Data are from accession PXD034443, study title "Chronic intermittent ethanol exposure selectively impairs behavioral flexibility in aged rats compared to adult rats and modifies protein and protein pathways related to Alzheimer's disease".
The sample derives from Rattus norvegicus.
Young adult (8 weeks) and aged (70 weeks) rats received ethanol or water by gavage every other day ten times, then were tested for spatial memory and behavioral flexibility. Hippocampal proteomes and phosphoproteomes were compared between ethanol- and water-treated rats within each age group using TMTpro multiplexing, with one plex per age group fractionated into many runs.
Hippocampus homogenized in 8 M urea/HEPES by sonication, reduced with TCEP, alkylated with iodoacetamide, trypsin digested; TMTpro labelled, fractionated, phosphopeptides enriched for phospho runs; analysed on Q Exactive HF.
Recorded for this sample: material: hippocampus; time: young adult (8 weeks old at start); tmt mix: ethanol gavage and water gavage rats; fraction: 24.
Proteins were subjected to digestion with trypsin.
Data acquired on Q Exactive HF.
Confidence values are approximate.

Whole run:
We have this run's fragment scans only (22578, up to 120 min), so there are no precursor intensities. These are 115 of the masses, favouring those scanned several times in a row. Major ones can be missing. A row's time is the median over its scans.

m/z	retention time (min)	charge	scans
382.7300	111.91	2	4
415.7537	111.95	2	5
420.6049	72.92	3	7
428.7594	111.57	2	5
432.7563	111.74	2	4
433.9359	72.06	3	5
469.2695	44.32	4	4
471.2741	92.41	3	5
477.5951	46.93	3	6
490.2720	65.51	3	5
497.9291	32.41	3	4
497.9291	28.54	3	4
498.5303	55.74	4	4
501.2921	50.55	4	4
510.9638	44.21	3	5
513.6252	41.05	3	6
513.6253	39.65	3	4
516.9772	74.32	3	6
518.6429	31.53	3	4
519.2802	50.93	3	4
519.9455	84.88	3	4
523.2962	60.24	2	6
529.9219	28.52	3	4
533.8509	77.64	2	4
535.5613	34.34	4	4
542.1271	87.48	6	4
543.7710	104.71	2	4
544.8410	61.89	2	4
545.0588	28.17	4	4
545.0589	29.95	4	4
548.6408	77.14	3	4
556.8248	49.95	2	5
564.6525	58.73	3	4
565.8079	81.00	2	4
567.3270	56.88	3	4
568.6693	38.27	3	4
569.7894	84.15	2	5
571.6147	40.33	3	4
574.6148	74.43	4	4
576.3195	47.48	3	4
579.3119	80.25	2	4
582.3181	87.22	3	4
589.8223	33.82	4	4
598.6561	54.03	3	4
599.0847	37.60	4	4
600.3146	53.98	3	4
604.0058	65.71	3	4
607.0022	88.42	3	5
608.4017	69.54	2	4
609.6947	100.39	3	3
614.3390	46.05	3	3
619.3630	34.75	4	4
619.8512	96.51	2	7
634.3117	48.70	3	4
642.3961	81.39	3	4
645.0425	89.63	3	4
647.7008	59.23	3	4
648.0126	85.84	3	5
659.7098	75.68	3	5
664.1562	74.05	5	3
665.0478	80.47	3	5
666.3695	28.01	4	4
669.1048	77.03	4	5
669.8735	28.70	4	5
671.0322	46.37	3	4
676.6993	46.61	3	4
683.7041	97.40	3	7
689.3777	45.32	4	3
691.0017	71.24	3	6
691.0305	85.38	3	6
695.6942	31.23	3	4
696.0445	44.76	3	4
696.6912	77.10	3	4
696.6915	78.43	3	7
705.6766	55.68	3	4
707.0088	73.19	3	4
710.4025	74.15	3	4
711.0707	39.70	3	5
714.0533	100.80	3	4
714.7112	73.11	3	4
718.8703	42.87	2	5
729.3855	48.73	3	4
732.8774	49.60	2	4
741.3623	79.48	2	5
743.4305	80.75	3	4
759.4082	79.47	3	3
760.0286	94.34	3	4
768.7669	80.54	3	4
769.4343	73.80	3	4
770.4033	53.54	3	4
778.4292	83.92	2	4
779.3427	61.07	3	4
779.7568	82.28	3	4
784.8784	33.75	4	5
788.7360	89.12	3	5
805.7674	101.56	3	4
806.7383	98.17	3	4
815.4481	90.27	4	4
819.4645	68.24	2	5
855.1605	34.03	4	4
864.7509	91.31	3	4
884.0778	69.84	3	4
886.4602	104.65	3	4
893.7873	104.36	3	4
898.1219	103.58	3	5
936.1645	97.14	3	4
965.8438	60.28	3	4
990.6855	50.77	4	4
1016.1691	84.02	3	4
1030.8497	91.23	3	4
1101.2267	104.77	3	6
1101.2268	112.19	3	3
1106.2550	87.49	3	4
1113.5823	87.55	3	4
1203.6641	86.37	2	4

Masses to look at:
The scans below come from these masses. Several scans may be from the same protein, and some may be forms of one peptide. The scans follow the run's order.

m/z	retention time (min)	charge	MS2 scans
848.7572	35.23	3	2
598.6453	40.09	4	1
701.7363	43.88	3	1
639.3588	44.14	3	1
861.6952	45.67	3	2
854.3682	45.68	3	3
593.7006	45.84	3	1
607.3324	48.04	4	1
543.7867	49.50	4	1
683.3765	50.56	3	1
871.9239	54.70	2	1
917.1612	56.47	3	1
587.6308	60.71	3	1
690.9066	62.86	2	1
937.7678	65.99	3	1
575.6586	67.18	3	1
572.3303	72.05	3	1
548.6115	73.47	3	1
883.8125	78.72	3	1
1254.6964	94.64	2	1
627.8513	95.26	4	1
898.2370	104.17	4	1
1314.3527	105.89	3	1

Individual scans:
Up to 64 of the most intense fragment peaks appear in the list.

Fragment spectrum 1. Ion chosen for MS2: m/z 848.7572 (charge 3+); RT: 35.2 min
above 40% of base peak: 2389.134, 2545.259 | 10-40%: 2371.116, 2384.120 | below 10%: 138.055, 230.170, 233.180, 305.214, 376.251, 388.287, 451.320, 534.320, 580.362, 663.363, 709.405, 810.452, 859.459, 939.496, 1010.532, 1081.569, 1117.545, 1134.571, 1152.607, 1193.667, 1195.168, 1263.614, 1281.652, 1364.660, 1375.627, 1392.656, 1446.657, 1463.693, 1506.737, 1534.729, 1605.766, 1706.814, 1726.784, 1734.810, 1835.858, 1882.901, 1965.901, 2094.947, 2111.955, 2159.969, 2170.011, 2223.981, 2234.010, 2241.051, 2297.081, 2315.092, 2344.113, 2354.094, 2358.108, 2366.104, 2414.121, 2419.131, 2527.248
Sequence: [TMTpro]-ASAEGREEEEAAAETEEK[TMTpro], near certain, 99%
Marked peaks: whole tag 305.214, b1 376.251, y1 451.320, b3 534.320, y2 580.362, b4 663.363, y3 709.405, y4 810.452, b6-NH3 859.459, y5 939.496, y6 1010.532, y7 1081.569, b8-NH3 1117.545, b8 1134.571, y8 1152.607, b9 1263.614, y9 1281.652, a10 1364.660, b10-NH3 1375.627, b10 1392.656, b11-NH3 1446.657, b11 1463.693, a12 1506.737, b12 1534.729, b13 1605.766, a14 1706.814, b14 1734.810, b15 1835.858

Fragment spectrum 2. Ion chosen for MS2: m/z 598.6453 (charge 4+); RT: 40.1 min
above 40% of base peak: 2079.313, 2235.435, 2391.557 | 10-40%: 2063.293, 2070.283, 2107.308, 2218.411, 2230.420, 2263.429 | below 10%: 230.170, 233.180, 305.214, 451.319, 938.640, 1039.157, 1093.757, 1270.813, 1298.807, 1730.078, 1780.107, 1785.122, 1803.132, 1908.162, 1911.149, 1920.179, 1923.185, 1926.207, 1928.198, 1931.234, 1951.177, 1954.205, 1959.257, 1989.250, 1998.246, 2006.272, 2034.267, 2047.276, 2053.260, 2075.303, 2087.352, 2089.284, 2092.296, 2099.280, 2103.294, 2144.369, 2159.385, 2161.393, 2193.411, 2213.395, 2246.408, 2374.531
Sequence: [TMTpro]-RLEYK[TMTpro]PIK[TMTpro]K[TMTpro], very likely, 90%
Marked peaks: whole tag 305.214, y1 451.319, y4 1093.757, a5 1270.813, b5 1298.807, y8 1931.234, p 2391.557

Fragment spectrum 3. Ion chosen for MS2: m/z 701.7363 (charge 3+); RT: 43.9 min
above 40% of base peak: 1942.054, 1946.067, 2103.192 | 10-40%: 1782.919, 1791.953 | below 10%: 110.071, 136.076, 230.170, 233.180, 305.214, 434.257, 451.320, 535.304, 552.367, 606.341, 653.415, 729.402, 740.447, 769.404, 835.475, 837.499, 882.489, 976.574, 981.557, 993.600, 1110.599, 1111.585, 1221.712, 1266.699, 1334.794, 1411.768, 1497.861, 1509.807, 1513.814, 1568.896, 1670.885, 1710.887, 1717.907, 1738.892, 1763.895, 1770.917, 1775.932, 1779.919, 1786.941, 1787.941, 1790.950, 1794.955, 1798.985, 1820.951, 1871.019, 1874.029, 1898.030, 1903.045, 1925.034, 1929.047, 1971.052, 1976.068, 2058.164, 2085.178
Sequence: [TMTpro]-ETAYIVERPSTTK[TMTpro], very likely, 90%
Marked peaks: immonium Y 136.076, whole tag 305.214, b1 434.257, y1 451.320, b2 535.304, y2 552.367, b3 606.341, y3 653.415, y4 740.447, b4 769.404, y12^2 835.475, y5 837.499, b5 882.489, y6-NH3 976.574, b6 981.557, y6 993.600, b7 1110.599, y8 1221.712, b8 1266.699, y9 1334.794, y10 1497.861, y11 1568.896, p 2103.192

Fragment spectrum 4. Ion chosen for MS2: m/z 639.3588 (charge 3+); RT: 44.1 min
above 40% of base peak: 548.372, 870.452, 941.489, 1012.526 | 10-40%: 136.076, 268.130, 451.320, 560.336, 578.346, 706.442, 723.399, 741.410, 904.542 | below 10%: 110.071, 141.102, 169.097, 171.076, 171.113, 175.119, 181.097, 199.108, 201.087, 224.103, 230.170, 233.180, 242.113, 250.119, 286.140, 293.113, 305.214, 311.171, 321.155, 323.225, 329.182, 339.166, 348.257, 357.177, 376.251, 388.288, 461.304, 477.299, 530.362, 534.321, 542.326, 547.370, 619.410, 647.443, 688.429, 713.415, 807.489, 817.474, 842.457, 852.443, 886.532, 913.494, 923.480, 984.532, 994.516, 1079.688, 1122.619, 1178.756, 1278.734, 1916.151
Sequence: [TMTpro]-ATTYEAAPTSAPK[TMTpro], near certain, 99%
Marked peaks: immonium Y 136.076, internal-AP-CO 141.102, internal-AP 169.097, internal-PT-CO 171.113, internal-PT-H2O 181.097, internal-PT 199.108, internal-EA 201.087, internal-PTS-H2O 268.130, internal-PTS 286.140, internal-YE 293.113, whole tag 305.214, a1 348.257, internal-APTS 357.177, b1 376.251, y1 451.320, b2 477.299, y2-H2O 530.362, y2 548.372, b3-H2O 560.336, b3 578.346, y3 619.410, y4-H2O 688.429, y4 706.442, a4 713.415, b4-H2O 723.399, b4 741.410, y5 807.489, a5 842.457, b5-H2O 852.443, b5 870.452, y6-H2O 886.532, y6 904.542, a6 913.494, b6-H2O 923.480, b6 941.489, a7 984.532, b7-H2O 994.516, b7 1012.526

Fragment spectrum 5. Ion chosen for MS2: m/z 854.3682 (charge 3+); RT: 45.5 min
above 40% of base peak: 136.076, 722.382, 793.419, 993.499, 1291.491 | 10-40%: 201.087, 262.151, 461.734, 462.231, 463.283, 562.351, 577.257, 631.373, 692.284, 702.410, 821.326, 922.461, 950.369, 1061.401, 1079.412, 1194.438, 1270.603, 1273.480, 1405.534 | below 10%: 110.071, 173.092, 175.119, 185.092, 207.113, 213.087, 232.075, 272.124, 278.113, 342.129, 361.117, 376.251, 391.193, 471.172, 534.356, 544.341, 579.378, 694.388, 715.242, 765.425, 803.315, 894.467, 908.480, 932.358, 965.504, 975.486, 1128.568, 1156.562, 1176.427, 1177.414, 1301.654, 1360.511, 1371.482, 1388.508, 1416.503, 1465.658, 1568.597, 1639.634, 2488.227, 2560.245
Sequence: [TMTpro]-ASVC[Carbamidomethyl]AEAYNPDEEEDDAESR, near certain, 99%
Marked peaks: immonium Y 136.076, internal-AE-CO 173.092, y1 175.119, internal-PD-CO 185.092, internal-AE 201.087, internal-PD 213.087, internal-C[Carbamidomethyl]A 232.075, y2 262.151, internal-AEA 272.124, internal-YN 278.113, internal-PDE 342.129, internal-C[Carbamidomethyl]AE 361.117, b1 376.251, y3 391.193, y4 462.231, b2 463.283, internal-PDEE 471.172, a3 534.356, b3-H2O 544.341, b3 562.351, y5 577.257, y6 692.284, a4 694.388, internal-PDEEED 715.242, b4 722.382, a5 765.425, b5 793.419, y7-H2O 803.315, y7 821.326, a6 894.467, b6 922.461, y8-H2O 932.358, y8 950.369, a7 965.504, b7-H2O 975.486, b7 993.499, y9-H2O 1061.401, y9 1079.412, a8 1128.568, b8 1156.562, y10-H2O 1176.427, y10-NH3 1177.414, y10 1194.438, b9 1270.603, y11-H2O 1273.480, y11 1291.491, y12-NH3 1388.508, y12 1405.534, b11-NH3 1465.658, y13 1568.597, y14 1639.634

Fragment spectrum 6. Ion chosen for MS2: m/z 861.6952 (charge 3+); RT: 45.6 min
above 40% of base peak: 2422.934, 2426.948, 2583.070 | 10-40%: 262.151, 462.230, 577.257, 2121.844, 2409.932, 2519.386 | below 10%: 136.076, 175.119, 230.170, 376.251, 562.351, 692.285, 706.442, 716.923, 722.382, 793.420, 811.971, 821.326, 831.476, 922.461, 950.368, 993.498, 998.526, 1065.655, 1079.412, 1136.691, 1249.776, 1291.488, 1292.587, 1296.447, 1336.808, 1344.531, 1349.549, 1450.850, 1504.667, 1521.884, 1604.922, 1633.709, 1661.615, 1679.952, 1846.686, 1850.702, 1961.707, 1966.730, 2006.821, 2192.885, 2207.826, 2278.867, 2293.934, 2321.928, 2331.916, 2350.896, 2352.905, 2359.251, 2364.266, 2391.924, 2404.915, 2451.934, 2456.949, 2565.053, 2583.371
Sequence: unidentified

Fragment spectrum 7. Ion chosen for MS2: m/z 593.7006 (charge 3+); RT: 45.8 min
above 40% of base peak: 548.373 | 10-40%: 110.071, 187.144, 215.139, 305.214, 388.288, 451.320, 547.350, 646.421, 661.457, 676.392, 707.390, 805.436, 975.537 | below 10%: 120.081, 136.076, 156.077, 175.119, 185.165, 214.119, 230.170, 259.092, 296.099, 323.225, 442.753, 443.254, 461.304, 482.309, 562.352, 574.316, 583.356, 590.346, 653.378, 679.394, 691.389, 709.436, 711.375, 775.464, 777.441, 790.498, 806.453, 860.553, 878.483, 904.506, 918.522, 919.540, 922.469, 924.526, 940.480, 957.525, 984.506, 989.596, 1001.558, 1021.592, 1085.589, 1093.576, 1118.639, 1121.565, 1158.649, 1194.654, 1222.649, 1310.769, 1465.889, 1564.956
Sequence: TLVNK[TMTpro]EELPK[TMTpro], near certain, 99%
Marked peaks: a2 187.144, internal-VN 214.119, b2 215.139, internal-EE 259.092, whole tag 305.214, y1 451.320, internal-NK[TMTpro] 547.350, y2 548.373, internal-K[TMTpro]E 562.352, internal-VNK[TMTpro] 646.421, y3 661.457, internal-NK[TMTpro]E 676.392, internal-VNK[TMTpro]E 775.464, y4 790.498, internal-NK[TMTpro]EE 805.436, b5 860.553, y5 919.540, b6 989.596, b7 1118.639, b9-H2O 1310.769, y7 1465.889, y8 1564.956

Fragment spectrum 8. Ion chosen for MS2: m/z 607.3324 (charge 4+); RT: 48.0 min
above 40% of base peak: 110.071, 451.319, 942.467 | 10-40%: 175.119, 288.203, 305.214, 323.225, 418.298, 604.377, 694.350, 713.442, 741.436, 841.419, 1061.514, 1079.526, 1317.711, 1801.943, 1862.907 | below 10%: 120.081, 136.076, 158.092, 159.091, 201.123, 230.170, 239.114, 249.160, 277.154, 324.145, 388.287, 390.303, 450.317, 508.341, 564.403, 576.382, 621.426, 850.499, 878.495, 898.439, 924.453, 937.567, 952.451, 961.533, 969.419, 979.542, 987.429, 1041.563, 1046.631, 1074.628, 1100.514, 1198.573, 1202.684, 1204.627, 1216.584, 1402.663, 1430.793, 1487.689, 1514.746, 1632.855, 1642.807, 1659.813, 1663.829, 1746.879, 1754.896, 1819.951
Sequence: [TMTpro]-IYVASVHQDLSDDDIK[TMTpro], near certain, 99%
Marked peaks: immonium H 110.071, immonium Y 136.076, whole tag 305.214, a1 390.303, b1 418.298, y1 451.319, y2 564.403, b6 937.567, a7 1046.631, b7 1074.628, b8 1202.684, b9 1317.711, b10 1430.793, b12 1632.855, y13 1746.879, b14 1862.907

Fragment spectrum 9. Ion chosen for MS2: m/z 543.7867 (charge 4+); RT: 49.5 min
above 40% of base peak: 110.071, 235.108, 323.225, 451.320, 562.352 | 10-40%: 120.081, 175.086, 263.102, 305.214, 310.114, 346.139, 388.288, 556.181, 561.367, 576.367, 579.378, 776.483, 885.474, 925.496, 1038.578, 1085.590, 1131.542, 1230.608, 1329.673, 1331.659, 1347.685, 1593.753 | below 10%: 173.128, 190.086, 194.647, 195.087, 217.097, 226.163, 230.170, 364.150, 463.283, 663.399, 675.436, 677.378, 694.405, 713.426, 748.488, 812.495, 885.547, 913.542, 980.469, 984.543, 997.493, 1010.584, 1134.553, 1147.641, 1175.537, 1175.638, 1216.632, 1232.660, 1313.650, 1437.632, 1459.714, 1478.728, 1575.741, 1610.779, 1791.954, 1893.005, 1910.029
Sequence: [TMTpro]-DFTVSALHGDMDQK[TMTpro], near certain, 99%
Marked peaks: immonium H 110.071, immonium F 120.081, internal-HG 195.087, y1^2 226.163, whole tag 305.214, internal-HGD 310.114, y1 451.320, y2-H2O 561.367, y2-NH3 562.352, y2 579.378, y3-NH3 677.378, y3 694.405, b6 925.496, y6-NH3 980.469, y6 997.493, a7 1010.584, b7 1038.578, y7 1134.553, a8 1147.641, b8 1175.638, y8-NH3 1230.608, b9 1232.660, b10-H2O 1329.673, b10 1347.685, b11 1478.728, b12-H2O 1575.741, b12 1593.753

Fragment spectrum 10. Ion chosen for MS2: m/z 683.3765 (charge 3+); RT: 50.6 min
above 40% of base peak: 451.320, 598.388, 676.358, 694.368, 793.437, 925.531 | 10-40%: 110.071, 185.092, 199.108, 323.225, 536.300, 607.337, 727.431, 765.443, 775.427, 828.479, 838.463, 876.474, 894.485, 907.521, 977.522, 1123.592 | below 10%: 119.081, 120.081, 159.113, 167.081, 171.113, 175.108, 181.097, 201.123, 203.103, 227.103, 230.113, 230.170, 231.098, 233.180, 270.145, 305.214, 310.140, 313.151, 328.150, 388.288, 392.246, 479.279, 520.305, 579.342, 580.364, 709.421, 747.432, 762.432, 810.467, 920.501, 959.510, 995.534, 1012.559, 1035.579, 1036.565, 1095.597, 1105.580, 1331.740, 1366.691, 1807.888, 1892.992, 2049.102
Sequence: [TMTpro]-SSGASVTTQPTEFK[TMTpro], near certain, 99%
Marked peaks: immonium F 120.081, internal-PT-CO 171.113, internal-TT-CO 175.108, internal-PT-H2O 181.097, internal-TT-H2O 185.092, internal-PT 199.108, internal-VT 201.123, internal-TT 203.103, internal-TQ 230.113, internal-TE 231.098, whole tag 305.214, internal-PTE-H2O 310.140, internal-PTE 328.150, b1 392.246, y1 451.320, b2 479.279, b3 536.300, a4 579.342, y2 598.388, b4 607.337, b5-H2O 676.358, b5 694.368, y3-H2O 709.421, y3 727.431, a6 765.443, b6-H2O 775.427, b6 793.437, y4-H2O 810.467, y4 828.479, b7-H2O 876.474, b7 894.485, y5-H2O 907.521, y5 925.531, b8-H2O 977.522, b8 995.534, y6-H2O 1035.579, y6-NH3 1036.565, a9 1095.597, b9-H2O 1105.580, b9 1123.592

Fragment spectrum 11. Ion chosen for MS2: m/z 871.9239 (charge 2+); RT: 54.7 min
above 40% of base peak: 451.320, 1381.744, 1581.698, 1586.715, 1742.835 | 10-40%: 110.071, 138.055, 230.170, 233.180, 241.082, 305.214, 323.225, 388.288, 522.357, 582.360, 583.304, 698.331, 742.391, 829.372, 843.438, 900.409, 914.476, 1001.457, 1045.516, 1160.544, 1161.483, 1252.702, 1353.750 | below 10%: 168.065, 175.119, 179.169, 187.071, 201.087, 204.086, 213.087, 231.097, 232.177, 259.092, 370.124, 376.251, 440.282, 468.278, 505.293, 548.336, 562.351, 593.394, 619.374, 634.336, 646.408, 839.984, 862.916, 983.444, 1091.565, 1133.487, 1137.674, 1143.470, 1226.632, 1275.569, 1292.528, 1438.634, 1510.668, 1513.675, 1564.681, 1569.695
Sequence: [TMTpro]-YDDMATC[Carbamidomethyl]MK[TMTpro], near certain, 99%
Marked peaks: whole tag 305.214, a1 440.282, y1 451.320, b1 468.278, y2 582.360, b2 583.304, b3 698.331, y3 742.391, b4 829.372, y4 843.438, p-H2O^2 862.916, b5 900.409, y5 914.476, b6-H2O 983.444, b6 1001.457, y6 1045.516, a7 1133.487, b7-H2O 1143.470, y7 1160.544, b7 1161.483, y8 1275.569, b8 1292.528, p 1742.835

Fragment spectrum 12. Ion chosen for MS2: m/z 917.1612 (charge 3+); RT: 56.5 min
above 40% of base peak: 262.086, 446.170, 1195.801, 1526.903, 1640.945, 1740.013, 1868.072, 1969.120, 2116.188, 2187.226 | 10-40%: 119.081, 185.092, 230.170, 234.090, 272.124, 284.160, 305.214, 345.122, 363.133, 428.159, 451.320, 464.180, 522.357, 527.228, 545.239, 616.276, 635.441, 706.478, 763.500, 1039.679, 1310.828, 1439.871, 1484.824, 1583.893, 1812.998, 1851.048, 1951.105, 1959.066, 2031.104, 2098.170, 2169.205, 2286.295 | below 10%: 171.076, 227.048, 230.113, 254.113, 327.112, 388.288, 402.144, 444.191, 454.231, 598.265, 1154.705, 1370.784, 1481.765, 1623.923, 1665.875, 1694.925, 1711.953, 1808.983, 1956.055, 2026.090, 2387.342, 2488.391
Sequence: TC[Carbamidomethyl]TTVAFTQVNSEDK[TMTpro]GALAK[TMTpro], near certain, 99%
Marked peaks: internal-TQ 230.113, a2 234.090, b2 262.086, whole tag 305.214, b3-H2O 345.122, b3 363.133, b4-H2O 446.170, y1 451.320, b4 464.180, y2 522.357, b5-H2O 545.239, b6-H2O 616.276, y3 635.441, y4 706.478, y5 763.500, y6 1195.801, y7 1310.828, y8 1439.871, y9 1526.903, y10-NH3 1623.923, y10 1640.945, y11 1740.013, y12-NH3 1851.048, y12 1868.072, y13-H2O 1951.105, y13 1969.120, y14-H2O 2098.170, y14 2116.188, y15-H2O 2169.205, y15 2187.226, y16 2286.295, y17 2387.342, y18 2488.391

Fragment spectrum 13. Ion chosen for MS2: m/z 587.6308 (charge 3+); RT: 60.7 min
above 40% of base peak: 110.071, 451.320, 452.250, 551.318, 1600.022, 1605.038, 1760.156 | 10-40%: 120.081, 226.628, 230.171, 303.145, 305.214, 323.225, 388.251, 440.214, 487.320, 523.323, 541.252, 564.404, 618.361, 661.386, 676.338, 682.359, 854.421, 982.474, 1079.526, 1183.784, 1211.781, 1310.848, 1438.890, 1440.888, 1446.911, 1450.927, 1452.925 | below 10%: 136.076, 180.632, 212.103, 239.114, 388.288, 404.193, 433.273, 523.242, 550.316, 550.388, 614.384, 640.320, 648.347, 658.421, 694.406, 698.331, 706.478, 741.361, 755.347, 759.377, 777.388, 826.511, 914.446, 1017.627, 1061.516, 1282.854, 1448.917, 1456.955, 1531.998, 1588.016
Sequence: [TMTpro]-M[Oxidation]VMPGGIDVHTHF, near certain, 99%
Marked peaks: immonium H 110.071, immonium F 120.081, internal-PGG 212.103, y2 303.145, whole tag 305.214, y3 404.193, internal-PGGID 440.214, b1 452.250, b2-CH4SO 487.320, y4-H2O 523.242, a2 523.323, y4 541.252, b2 551.318, b3-CH4SO 618.361, y5 640.320, b3 682.359, y6 755.347, y9 982.474, y10-H2O 1061.516, y10 1079.526

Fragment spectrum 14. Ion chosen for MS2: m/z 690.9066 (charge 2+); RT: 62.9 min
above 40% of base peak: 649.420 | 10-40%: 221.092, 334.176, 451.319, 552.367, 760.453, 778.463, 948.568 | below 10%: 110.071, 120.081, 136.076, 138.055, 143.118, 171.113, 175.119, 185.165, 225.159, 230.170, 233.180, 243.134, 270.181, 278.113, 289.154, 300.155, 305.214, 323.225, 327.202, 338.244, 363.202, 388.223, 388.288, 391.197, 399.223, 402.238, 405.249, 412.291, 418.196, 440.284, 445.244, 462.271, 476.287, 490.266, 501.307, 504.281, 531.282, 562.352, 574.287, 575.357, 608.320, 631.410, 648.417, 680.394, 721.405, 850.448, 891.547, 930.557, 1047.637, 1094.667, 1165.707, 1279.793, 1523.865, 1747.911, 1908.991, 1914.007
Sequence: YGLVGLEPTK[TMTpro], near certain, 99%
Marked peaks: immonium Y 136.076, internal-GL-CO 143.118, internal-GL 171.113, b2 221.092, internal-LE 243.134, internal-GLV 270.181, internal-GLE 300.155, whole tag 305.214, internal-GLVG 327.202, b3 334.176, internal-VGLE 399.223, y1 451.319, a5 462.271, b5 490.266, y2 552.367, y3-H2O 631.410, y3 649.420, y4-H2O 760.453, y4 778.463, y5 891.547, y6-H2O 930.557, y6 948.568, y7 1047.637

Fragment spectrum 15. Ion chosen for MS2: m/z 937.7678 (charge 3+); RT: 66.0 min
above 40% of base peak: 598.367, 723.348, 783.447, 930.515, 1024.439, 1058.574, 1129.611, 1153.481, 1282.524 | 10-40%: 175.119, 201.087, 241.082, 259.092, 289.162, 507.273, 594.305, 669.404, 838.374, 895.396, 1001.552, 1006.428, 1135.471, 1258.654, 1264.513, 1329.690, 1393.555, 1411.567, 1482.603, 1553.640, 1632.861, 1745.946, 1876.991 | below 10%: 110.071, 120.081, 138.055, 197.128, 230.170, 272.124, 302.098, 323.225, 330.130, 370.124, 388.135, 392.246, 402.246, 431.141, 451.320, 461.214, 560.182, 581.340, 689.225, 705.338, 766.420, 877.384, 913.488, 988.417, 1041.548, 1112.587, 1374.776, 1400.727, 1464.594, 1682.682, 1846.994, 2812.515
Sequence: [TMTpro]-SDSEN[Deamidated]GEEEEAAEAGAFNAPVINR, near certain, 99%
Marked peaks: immonium F 120.081, y1 175.119, internal-PV 197.128, internal-EA 201.087, internal-EE-H2O 241.082, internal-EE 259.092, internal-EAA 272.124, y2 289.162, internal-EN[Deamidated]G 302.098, internal-EEA 330.130, internal-EEE-H2O 370.124, internal-EEE 388.135, b1 392.246, y3 402.246, internal-EN[Deamidated]GE 431.141, b2 507.273, y5-NH3 581.340, b3 594.305, y5 598.367, y6 669.404, b4-H2O 705.338, b4 723.348, y7-NH3 766.420, y7 783.447, b5 838.374, b6-H2O 877.384, b6 895.396, y8-NH3 913.488, y8 930.515, y9 1001.552, b7-H2O 1006.428, b7 1024.439, y10-NH3 1041.548, y10 1058.574, y11-NH3 1112.587, y11 1129.611, b8-H2O 1135.471, b8 1153.481, y12 1258.654, b9-H2O 1264.513, b9 1282.524, y13 1329.690, b10-H2O 1393.555, y14 1400.727, b10 1411.567, b11-H2O 1464.594, b11 1482.603, b12 1553.640, b13 1682.682

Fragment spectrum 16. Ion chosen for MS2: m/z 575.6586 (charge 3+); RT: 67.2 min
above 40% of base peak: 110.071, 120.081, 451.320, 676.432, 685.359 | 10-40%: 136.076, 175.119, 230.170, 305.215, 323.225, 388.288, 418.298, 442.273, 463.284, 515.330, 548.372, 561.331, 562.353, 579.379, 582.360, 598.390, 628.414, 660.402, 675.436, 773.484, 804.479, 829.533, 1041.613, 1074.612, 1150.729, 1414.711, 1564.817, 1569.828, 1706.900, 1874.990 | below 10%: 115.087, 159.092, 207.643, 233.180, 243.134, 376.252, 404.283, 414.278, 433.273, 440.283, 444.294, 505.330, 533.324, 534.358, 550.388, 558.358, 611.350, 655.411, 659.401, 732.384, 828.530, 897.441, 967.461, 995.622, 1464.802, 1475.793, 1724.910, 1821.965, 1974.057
Sequence: [TMTpro]-HQDPDSLIAGVLR, near certain, 99%
Marked peaks: immonium H 110.071, y1 175.119, whole tag 305.215, a1 414.278, b1 442.273, y4 444.294, y5 515.330, y6 628.414, b3 685.359, y8 828.530, b5 897.441

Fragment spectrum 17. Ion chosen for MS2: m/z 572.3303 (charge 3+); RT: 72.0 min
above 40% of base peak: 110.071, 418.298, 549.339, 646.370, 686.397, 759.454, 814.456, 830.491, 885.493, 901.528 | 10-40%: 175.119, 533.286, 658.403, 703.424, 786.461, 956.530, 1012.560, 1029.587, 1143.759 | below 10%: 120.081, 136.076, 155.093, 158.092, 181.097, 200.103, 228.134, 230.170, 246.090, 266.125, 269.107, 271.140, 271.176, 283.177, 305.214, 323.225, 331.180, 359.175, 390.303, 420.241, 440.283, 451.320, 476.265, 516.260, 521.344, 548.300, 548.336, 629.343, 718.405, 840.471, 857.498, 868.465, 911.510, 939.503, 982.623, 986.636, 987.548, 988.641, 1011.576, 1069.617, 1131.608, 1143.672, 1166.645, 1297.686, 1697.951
Sequence: [TMTpro]-LMHQAALLGGMIR, near certain, 99%
Marked peaks: immonium H 110.071, y1-NH3 158.092, y1 175.119, internal-QA 200.103, internal-LGG 228.134, internal-GGM 246.090, internal-HQ 266.125, internal-MH 269.107, internal-QAA 271.140, y2-NH3 271.176, whole tag 305.214, internal-LGGM 359.175, a1 390.303, b1 418.298, y4 476.265, y5-NH3 516.260, a2 521.344, y5 533.286, b2 549.339, y6-NH3 629.343, y6 646.370, a3 658.403, b3 686.397, y7 759.454, a4 786.461, b4 814.456, y8 830.491, a5 857.498, b5-NH3 868.465, b5 885.493, y9 901.528, b6-NH3 939.503, b6 956.530, y10-NH3 1012.560, y10 1029.587, b7 1069.617, y11 1166.645, y12 1297.686

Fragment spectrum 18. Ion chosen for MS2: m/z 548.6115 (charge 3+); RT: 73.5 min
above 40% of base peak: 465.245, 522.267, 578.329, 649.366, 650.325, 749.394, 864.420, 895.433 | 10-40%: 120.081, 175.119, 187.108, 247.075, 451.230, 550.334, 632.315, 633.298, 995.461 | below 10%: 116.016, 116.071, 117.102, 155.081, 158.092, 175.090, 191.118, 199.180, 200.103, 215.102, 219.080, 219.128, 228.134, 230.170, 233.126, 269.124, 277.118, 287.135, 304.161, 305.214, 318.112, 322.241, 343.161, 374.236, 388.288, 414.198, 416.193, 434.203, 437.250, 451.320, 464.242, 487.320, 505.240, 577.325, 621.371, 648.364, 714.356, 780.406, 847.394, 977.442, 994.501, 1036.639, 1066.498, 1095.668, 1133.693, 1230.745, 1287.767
Sequence: [TMTpro]-C[Carbamidomethyl]LAMDVQAFER, near certain, 99%
Marked peaks: immonium F 120.081, y1-NH3 158.092, y1 175.119, internal-DV-CO 187.108, internal-QA 200.103, internal-DV 215.102, internal-MD-CO 219.080, internal-VQ 228.134, internal-MD 247.075, internal-FE 277.118, y2-NH3 287.135, y2 304.161, whole tag 305.214, internal-AMD 318.112, internal-DVQ 343.161, internal-DVQA 414.198, y3-NH3 434.203, a1 437.250, y3 451.230, b1 465.245, y4-NH3 505.240, y4 522.267, a2 550.334, b2 578.329, a3 621.371, y5-H2O 632.315, y5-NH3 633.298, b3 649.366, y5 650.325, y6 749.394, b4 780.406, y7-NH3 847.394, y7 864.420, b5 895.433, y8-H2O 977.442, b6 994.501, y8 995.461, y9 1066.498

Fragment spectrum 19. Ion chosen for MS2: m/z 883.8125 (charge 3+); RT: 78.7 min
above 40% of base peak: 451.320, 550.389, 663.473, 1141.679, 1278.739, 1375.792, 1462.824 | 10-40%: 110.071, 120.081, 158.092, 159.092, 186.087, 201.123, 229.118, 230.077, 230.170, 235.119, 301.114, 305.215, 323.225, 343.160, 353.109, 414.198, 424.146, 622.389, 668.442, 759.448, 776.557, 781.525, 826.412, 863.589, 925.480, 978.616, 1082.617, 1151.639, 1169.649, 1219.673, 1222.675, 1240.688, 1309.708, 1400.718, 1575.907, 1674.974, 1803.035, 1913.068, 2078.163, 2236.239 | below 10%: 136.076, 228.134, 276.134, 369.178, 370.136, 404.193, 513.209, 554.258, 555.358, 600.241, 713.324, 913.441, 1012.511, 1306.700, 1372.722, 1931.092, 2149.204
Sequence: LDNASAFQGAVISPHYDSLLVK[TMTpro], near certain, 99%
Marked peaks: immonium H 110.071, immonium F 120.081, immonium Y 136.076, internal-NA-CO 158.092, internal-NA 186.087, a2 201.123, internal-GAV 228.134, b2 229.118, internal-DN 230.077, internal-PH 235.119, internal-FQ 276.134, internal-DNA 301.114, whole tag 305.215, b3 343.160, internal-AFQG 404.193, b4 414.198, y1 451.320, internal-PHYD 513.209, y2 550.389, b6-H2O 554.258, internal-PHYDS 600.241, y3 663.473, internal-PHYDSL 713.324, y4 776.557, y5 863.589, y6 978.616, y7 1141.679, y8 1278.739, y9 1375.792, y10 1462.824, y11 1575.907, y12 1674.974, y14 1803.035, y15-H2O 1913.068, y15 1931.092, y16 2078.163, y17 2149.204, y18 2236.239

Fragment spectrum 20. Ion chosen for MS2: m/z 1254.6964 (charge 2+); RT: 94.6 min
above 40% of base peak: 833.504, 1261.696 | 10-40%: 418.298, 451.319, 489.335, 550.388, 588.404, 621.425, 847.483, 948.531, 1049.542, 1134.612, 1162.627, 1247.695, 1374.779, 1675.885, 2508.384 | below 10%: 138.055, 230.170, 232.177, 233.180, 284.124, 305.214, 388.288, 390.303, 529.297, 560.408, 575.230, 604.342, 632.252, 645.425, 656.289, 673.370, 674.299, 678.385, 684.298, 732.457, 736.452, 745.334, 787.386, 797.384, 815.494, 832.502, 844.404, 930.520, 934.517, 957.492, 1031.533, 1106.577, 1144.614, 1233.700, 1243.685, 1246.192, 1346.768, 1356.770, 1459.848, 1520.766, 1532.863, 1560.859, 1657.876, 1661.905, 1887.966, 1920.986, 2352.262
Sequence: [TMTpro]-IAVGSDSDLVIWDPDAVK[TMTpro], near certain, 99%
Marked peaks: internal-PDA 284.124, whole tag 305.214, a1 390.303, b1 418.298, y1 451.319, b2 489.335, y2 550.388, a3 560.408, b3 588.404, y3 621.425, b4 645.425, b5 732.457, y4 736.452, y5-H2O 815.494, y5 833.504, b6 847.483, y6-H2O 930.520, b7 934.517, y6 948.531, b8-H2O 1031.533, b8 1049.542, y7 1134.612, b9-H2O 1144.614, b9 1162.627, a10 1233.700, b10-H2O 1243.685, p-NH3^2 1246.192, y8 1247.695, b10 1261.696, y9 1346.768, b11-H2O 1356.770, b11 1374.779, y10 1459.848, a12 1532.863, b12 1560.859, b13-H2O 1657.876, y12 1661.905, b13 1675.885, b15 1887.966, y15 1920.986, p 2508.384

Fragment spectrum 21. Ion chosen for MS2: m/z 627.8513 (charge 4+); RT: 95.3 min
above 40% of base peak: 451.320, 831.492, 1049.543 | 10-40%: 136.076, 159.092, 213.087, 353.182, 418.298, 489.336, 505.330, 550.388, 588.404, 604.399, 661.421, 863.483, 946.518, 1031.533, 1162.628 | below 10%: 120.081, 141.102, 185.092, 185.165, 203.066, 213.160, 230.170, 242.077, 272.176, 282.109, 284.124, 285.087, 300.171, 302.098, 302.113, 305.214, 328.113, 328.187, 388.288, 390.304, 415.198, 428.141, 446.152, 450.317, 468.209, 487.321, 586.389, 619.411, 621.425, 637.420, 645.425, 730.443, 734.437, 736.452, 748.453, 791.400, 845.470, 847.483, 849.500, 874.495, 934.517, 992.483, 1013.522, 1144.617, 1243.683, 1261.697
Same neutral mass as scan 20, at another charge. The peaks in common include that scan's b7, b8, b9, b10, y1, y2, y3 and y4.
Sequence: [TMTpro]-IAVGSDSDLVIWDPDAVK[TMTpro], near certain, 99%
Marked peaks: immonium W 159.092, internal-DP-CO 185.092, internal-LV-CO 185.165, internal-SD 203.066, internal-DP 213.087, internal-LV 213.160, internal-IW-CO 272.176, internal-PDA 284.124, internal-IW 300.171, internal-WD 302.113, whole tag 305.214, internal-DPD 328.113, internal-DLV 328.187, a1 390.304, internal-IWD 415.198, b1 418.298, y1 451.320, b2 489.336, y2 550.388, b3 588.404, y3-NH3 604.399, y3 621.425, b4 645.425, y4 736.452, b6 847.483, b7 934.517, b8-H2O 1031.533, b8 1049.543, b9-H2O 1144.617, b9 1162.628, b10-H2O 1243.683, b10 1261.697

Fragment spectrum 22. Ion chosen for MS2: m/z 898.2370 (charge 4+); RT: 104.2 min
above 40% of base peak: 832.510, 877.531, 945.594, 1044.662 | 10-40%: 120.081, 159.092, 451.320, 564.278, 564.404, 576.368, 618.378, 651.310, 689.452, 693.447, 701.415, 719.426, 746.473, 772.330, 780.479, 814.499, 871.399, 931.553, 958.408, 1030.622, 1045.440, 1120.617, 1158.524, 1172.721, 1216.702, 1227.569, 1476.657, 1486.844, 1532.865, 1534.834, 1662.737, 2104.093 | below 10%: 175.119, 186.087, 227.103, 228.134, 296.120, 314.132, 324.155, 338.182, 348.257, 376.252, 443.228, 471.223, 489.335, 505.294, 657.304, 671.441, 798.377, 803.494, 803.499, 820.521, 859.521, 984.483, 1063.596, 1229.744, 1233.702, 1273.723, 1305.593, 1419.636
Sequence: [TMTpro]-AEITLLVQGQEPPEFWDVLGGEPSEIK[TMTpro], near certain, 99%
Marked peaks: immonium F 120.081, immonium W 159.092, internal-QG 186.087, internal-EP 227.103, internal-VQ 228.134, internal-EPP 324.155, a1 348.257, b1 376.252, y1 451.320, internal-PPEF 471.223, b2 505.294, y2 564.404, b3 618.378, internal-PPEFW 657.304, y3 693.447, b4-H2O 701.415, b4 719.426, internal-PPEFWD 772.330, y4 780.479, b5-H2O 814.499, b5 832.510, y5-H2O 859.521, y5 877.531, b6 945.594, b7 1044.662, y7 1063.596, y8 1120.617, b8 1172.721, b9 1229.744, y9 1233.702, b11 1486.844, y16 2104.093
Likely co-fragmented peptide: [TMTpro]-ALSLGGQVWGNFLSC[Carbamidomethyl]FSPEYR, charge 3, m/z 898.12; its peaks: y1 175.119, y2 338.182, b2 489.335, y4 564.278, b3 576.368, y5 651.310, b4 689.452, b5 746.473, y6 798.377, b6 803.494, b7 931.553, y7 958.408, b8 1030.622, y8 1045.440, y9 1158.524, b9 1216.702, b10 1273.723, y10 1305.593, y11 1419.636, y12 1476.657, b12 1534.834, y13 1662.737

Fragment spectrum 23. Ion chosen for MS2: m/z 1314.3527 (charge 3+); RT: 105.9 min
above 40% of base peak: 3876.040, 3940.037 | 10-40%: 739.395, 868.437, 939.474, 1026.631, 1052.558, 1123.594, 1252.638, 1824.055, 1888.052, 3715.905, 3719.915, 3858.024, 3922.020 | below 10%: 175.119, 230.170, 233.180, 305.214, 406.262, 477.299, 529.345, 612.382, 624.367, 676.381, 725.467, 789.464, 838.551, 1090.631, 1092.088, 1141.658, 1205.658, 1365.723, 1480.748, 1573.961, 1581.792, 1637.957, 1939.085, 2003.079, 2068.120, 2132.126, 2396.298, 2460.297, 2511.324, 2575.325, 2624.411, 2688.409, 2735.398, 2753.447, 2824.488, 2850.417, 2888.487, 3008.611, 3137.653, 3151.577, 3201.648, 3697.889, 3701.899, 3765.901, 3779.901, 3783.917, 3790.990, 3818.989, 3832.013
Sequence: [TMTpro]-TAFDEAIAELDTLNEDSYK[TMTpro]DSTLIM[Oxidation]QLLR picked at isotope +1, near certain, 99%
Marked peaks: y1 175.119, whole tag 305.214, b1 406.262, b2 477.299, y4 529.345, y5-CH4SO 612.382, b3 624.367, y5 676.381, y6-CH4SO 725.467, b4 739.395, y6 789.464, y7-CH4SO 838.551, b5 868.437, b6 939.474, y9-CH4SO 1026.631, b7 1052.558, y9 1090.631, b8 1123.594, y10-CH4SO 1141.658, y10 1205.658, b9 1252.638, b10 1365.723, b11 1480.748, y11-CH4SO 1573.961, b12 1581.792, y11 1637.957, y13-CH4SO 1824.055, y13 1888.052, y14-CH4SO 1939.085, y14 2003.079, y15-CH4SO 2068.120, y15 2132.126, y18-CH4SO 2396.298, y18 2460.297, y19-CH4SO 2511.324, y19 2575.325, y20-CH4SO 2624.411, y20 2688.409, b19 2735.398, y21-CH4SO 2753.447, y22-CH4SO 2824.488, b20 2850.417, y22 2888.487, y24-CH4SO 3008.611, y25-CH4SO 3137.653, b23 3151.577, y25 3201.648, b28 3765.901, p 3940.037

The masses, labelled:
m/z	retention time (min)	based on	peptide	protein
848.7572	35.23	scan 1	[TMTpro]-ASAEGREEEEAAAETEEK[TMTpro]	Flii
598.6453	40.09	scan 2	[TMTpro]-RLEYK[TMTpro]PIK[TMTpro]K[TMTpro]	Pc
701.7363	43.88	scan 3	[TMTpro]-ETAYIVERPSTTK[TMTpro]	Mitochondrial fission regulator (Q7TP73)
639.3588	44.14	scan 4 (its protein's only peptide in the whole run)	[TMTpro]-ATTYEAAPTSAPK[TMTpro]	Dcc (rests on one peptide)
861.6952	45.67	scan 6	unknown	-
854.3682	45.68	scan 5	[TMTpro]-ASVC[Carbamidomethyl]AEAYNPDEEEDDAESR	Prkar2b
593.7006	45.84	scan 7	TLVNK[TMTpro]EELPK[TMTpro]	Poldip3
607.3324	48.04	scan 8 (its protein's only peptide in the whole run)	[TMTpro]-IYVASVHQDLSDDDIK[TMTpro]	Puf60 (rests on one peptide)
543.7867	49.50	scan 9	[TMTpro]-DFTVSALHGDMDQK[TMTpro]	Eif4a2
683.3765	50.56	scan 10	[TMTpro]-SSGASVTTQPTEFK[TMTpro]	Poldip3
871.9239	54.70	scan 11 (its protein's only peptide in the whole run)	[TMTpro]-YDDMATC[Carbamidomethyl]MK[TMTpro]	Ywhaq (rests on one peptide)
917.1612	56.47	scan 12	TC[Carbamidomethyl]TTVAFTQVNSEDK[TMTpro]GALAK[TMTpro]	Rpl7a
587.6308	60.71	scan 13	[TMTpro]-M[Oxidation]VMPGGIDVHTHF	Dpysl3
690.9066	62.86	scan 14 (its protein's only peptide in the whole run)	YGLVGLEPTK[TMTpro]	Spryd4 (rests on one peptide)
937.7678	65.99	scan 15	[TMTpro]-SDSEN[Deamidated]GEEEEAAEAGAFNAPVINR	Prkar2b
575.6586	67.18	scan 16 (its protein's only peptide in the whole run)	[TMTpro]-HQDPDSLIAGVLR	Tbc1d17 (rests on one peptide)
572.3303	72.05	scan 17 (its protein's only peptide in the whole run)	[TMTpro]-LMHQAALLGGMIR	Txnrd2 (rests on one peptide)
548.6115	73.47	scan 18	[TMTpro]-C[Carbamidomethyl]LAMDVQAFER	Prkar2b
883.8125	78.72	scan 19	LDNASAFQGAVISPHYDSLLVK[TMTpro]	Pc
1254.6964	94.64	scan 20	[TMTpro]-IAVGSDSDLVIWDPDAVK[TMTpro]	Dpysl3
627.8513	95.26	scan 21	[TMTpro]-IAVGSDSDLVIWDPDAVK[TMTpro]	Dpysl3
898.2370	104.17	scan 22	[TMTpro]-AEITLLVQGQEPPEFWDVLGGEPSEIK[TMTpro]	Flii
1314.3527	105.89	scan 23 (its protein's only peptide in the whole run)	[TMTpro]-TAFDEAIAELDTLNEDSYK[TMTpro]DSTLIM[Oxidation]QLLR picked at isotope +1	Ywhaq (rests on one peptide)

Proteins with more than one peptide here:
- Scans 1 and 22: 2 peptides of Protein flightless-1 homolog (Flii, Q5RKI5). These scans cover residues 688-714 and 959-976 of its 1270 residues.
- Scans 2 and 19: 2 peptides of Pyruvate carboxylase, mitochondrial (Pc, P52873). These scans cover residues 31-39 and 407-428 of its 1178 residues.
- Scans 5, 15 and 18: 3 peptides of cAMP-dependent protein kinase type II-beta regulatory subunit (Prkar2b, P12369). These scans cover residues 83-106, 111-130 and 371-381 of its 416 residues.
- Scans 7 and 10: 2 peptides of Polymerase delta-interacting protein 3 (Poldip3, A6HT84). These scans cover residues 256-265 and 404-417 of its 420 residues.
- Scans 11 and 23: 2 peptides of 14-3-3 protein theta (Ywhaq, P68255). These scans cover residues 19-27 and 194-222 of its 245 residues.
- Scans 13, 20 and 21: 2 peptides of Dihydropyrimidinase-related protein 3 (Dpysl3, Q62952). These scans cover residues 64-76 and 401-418 of its 570 residues.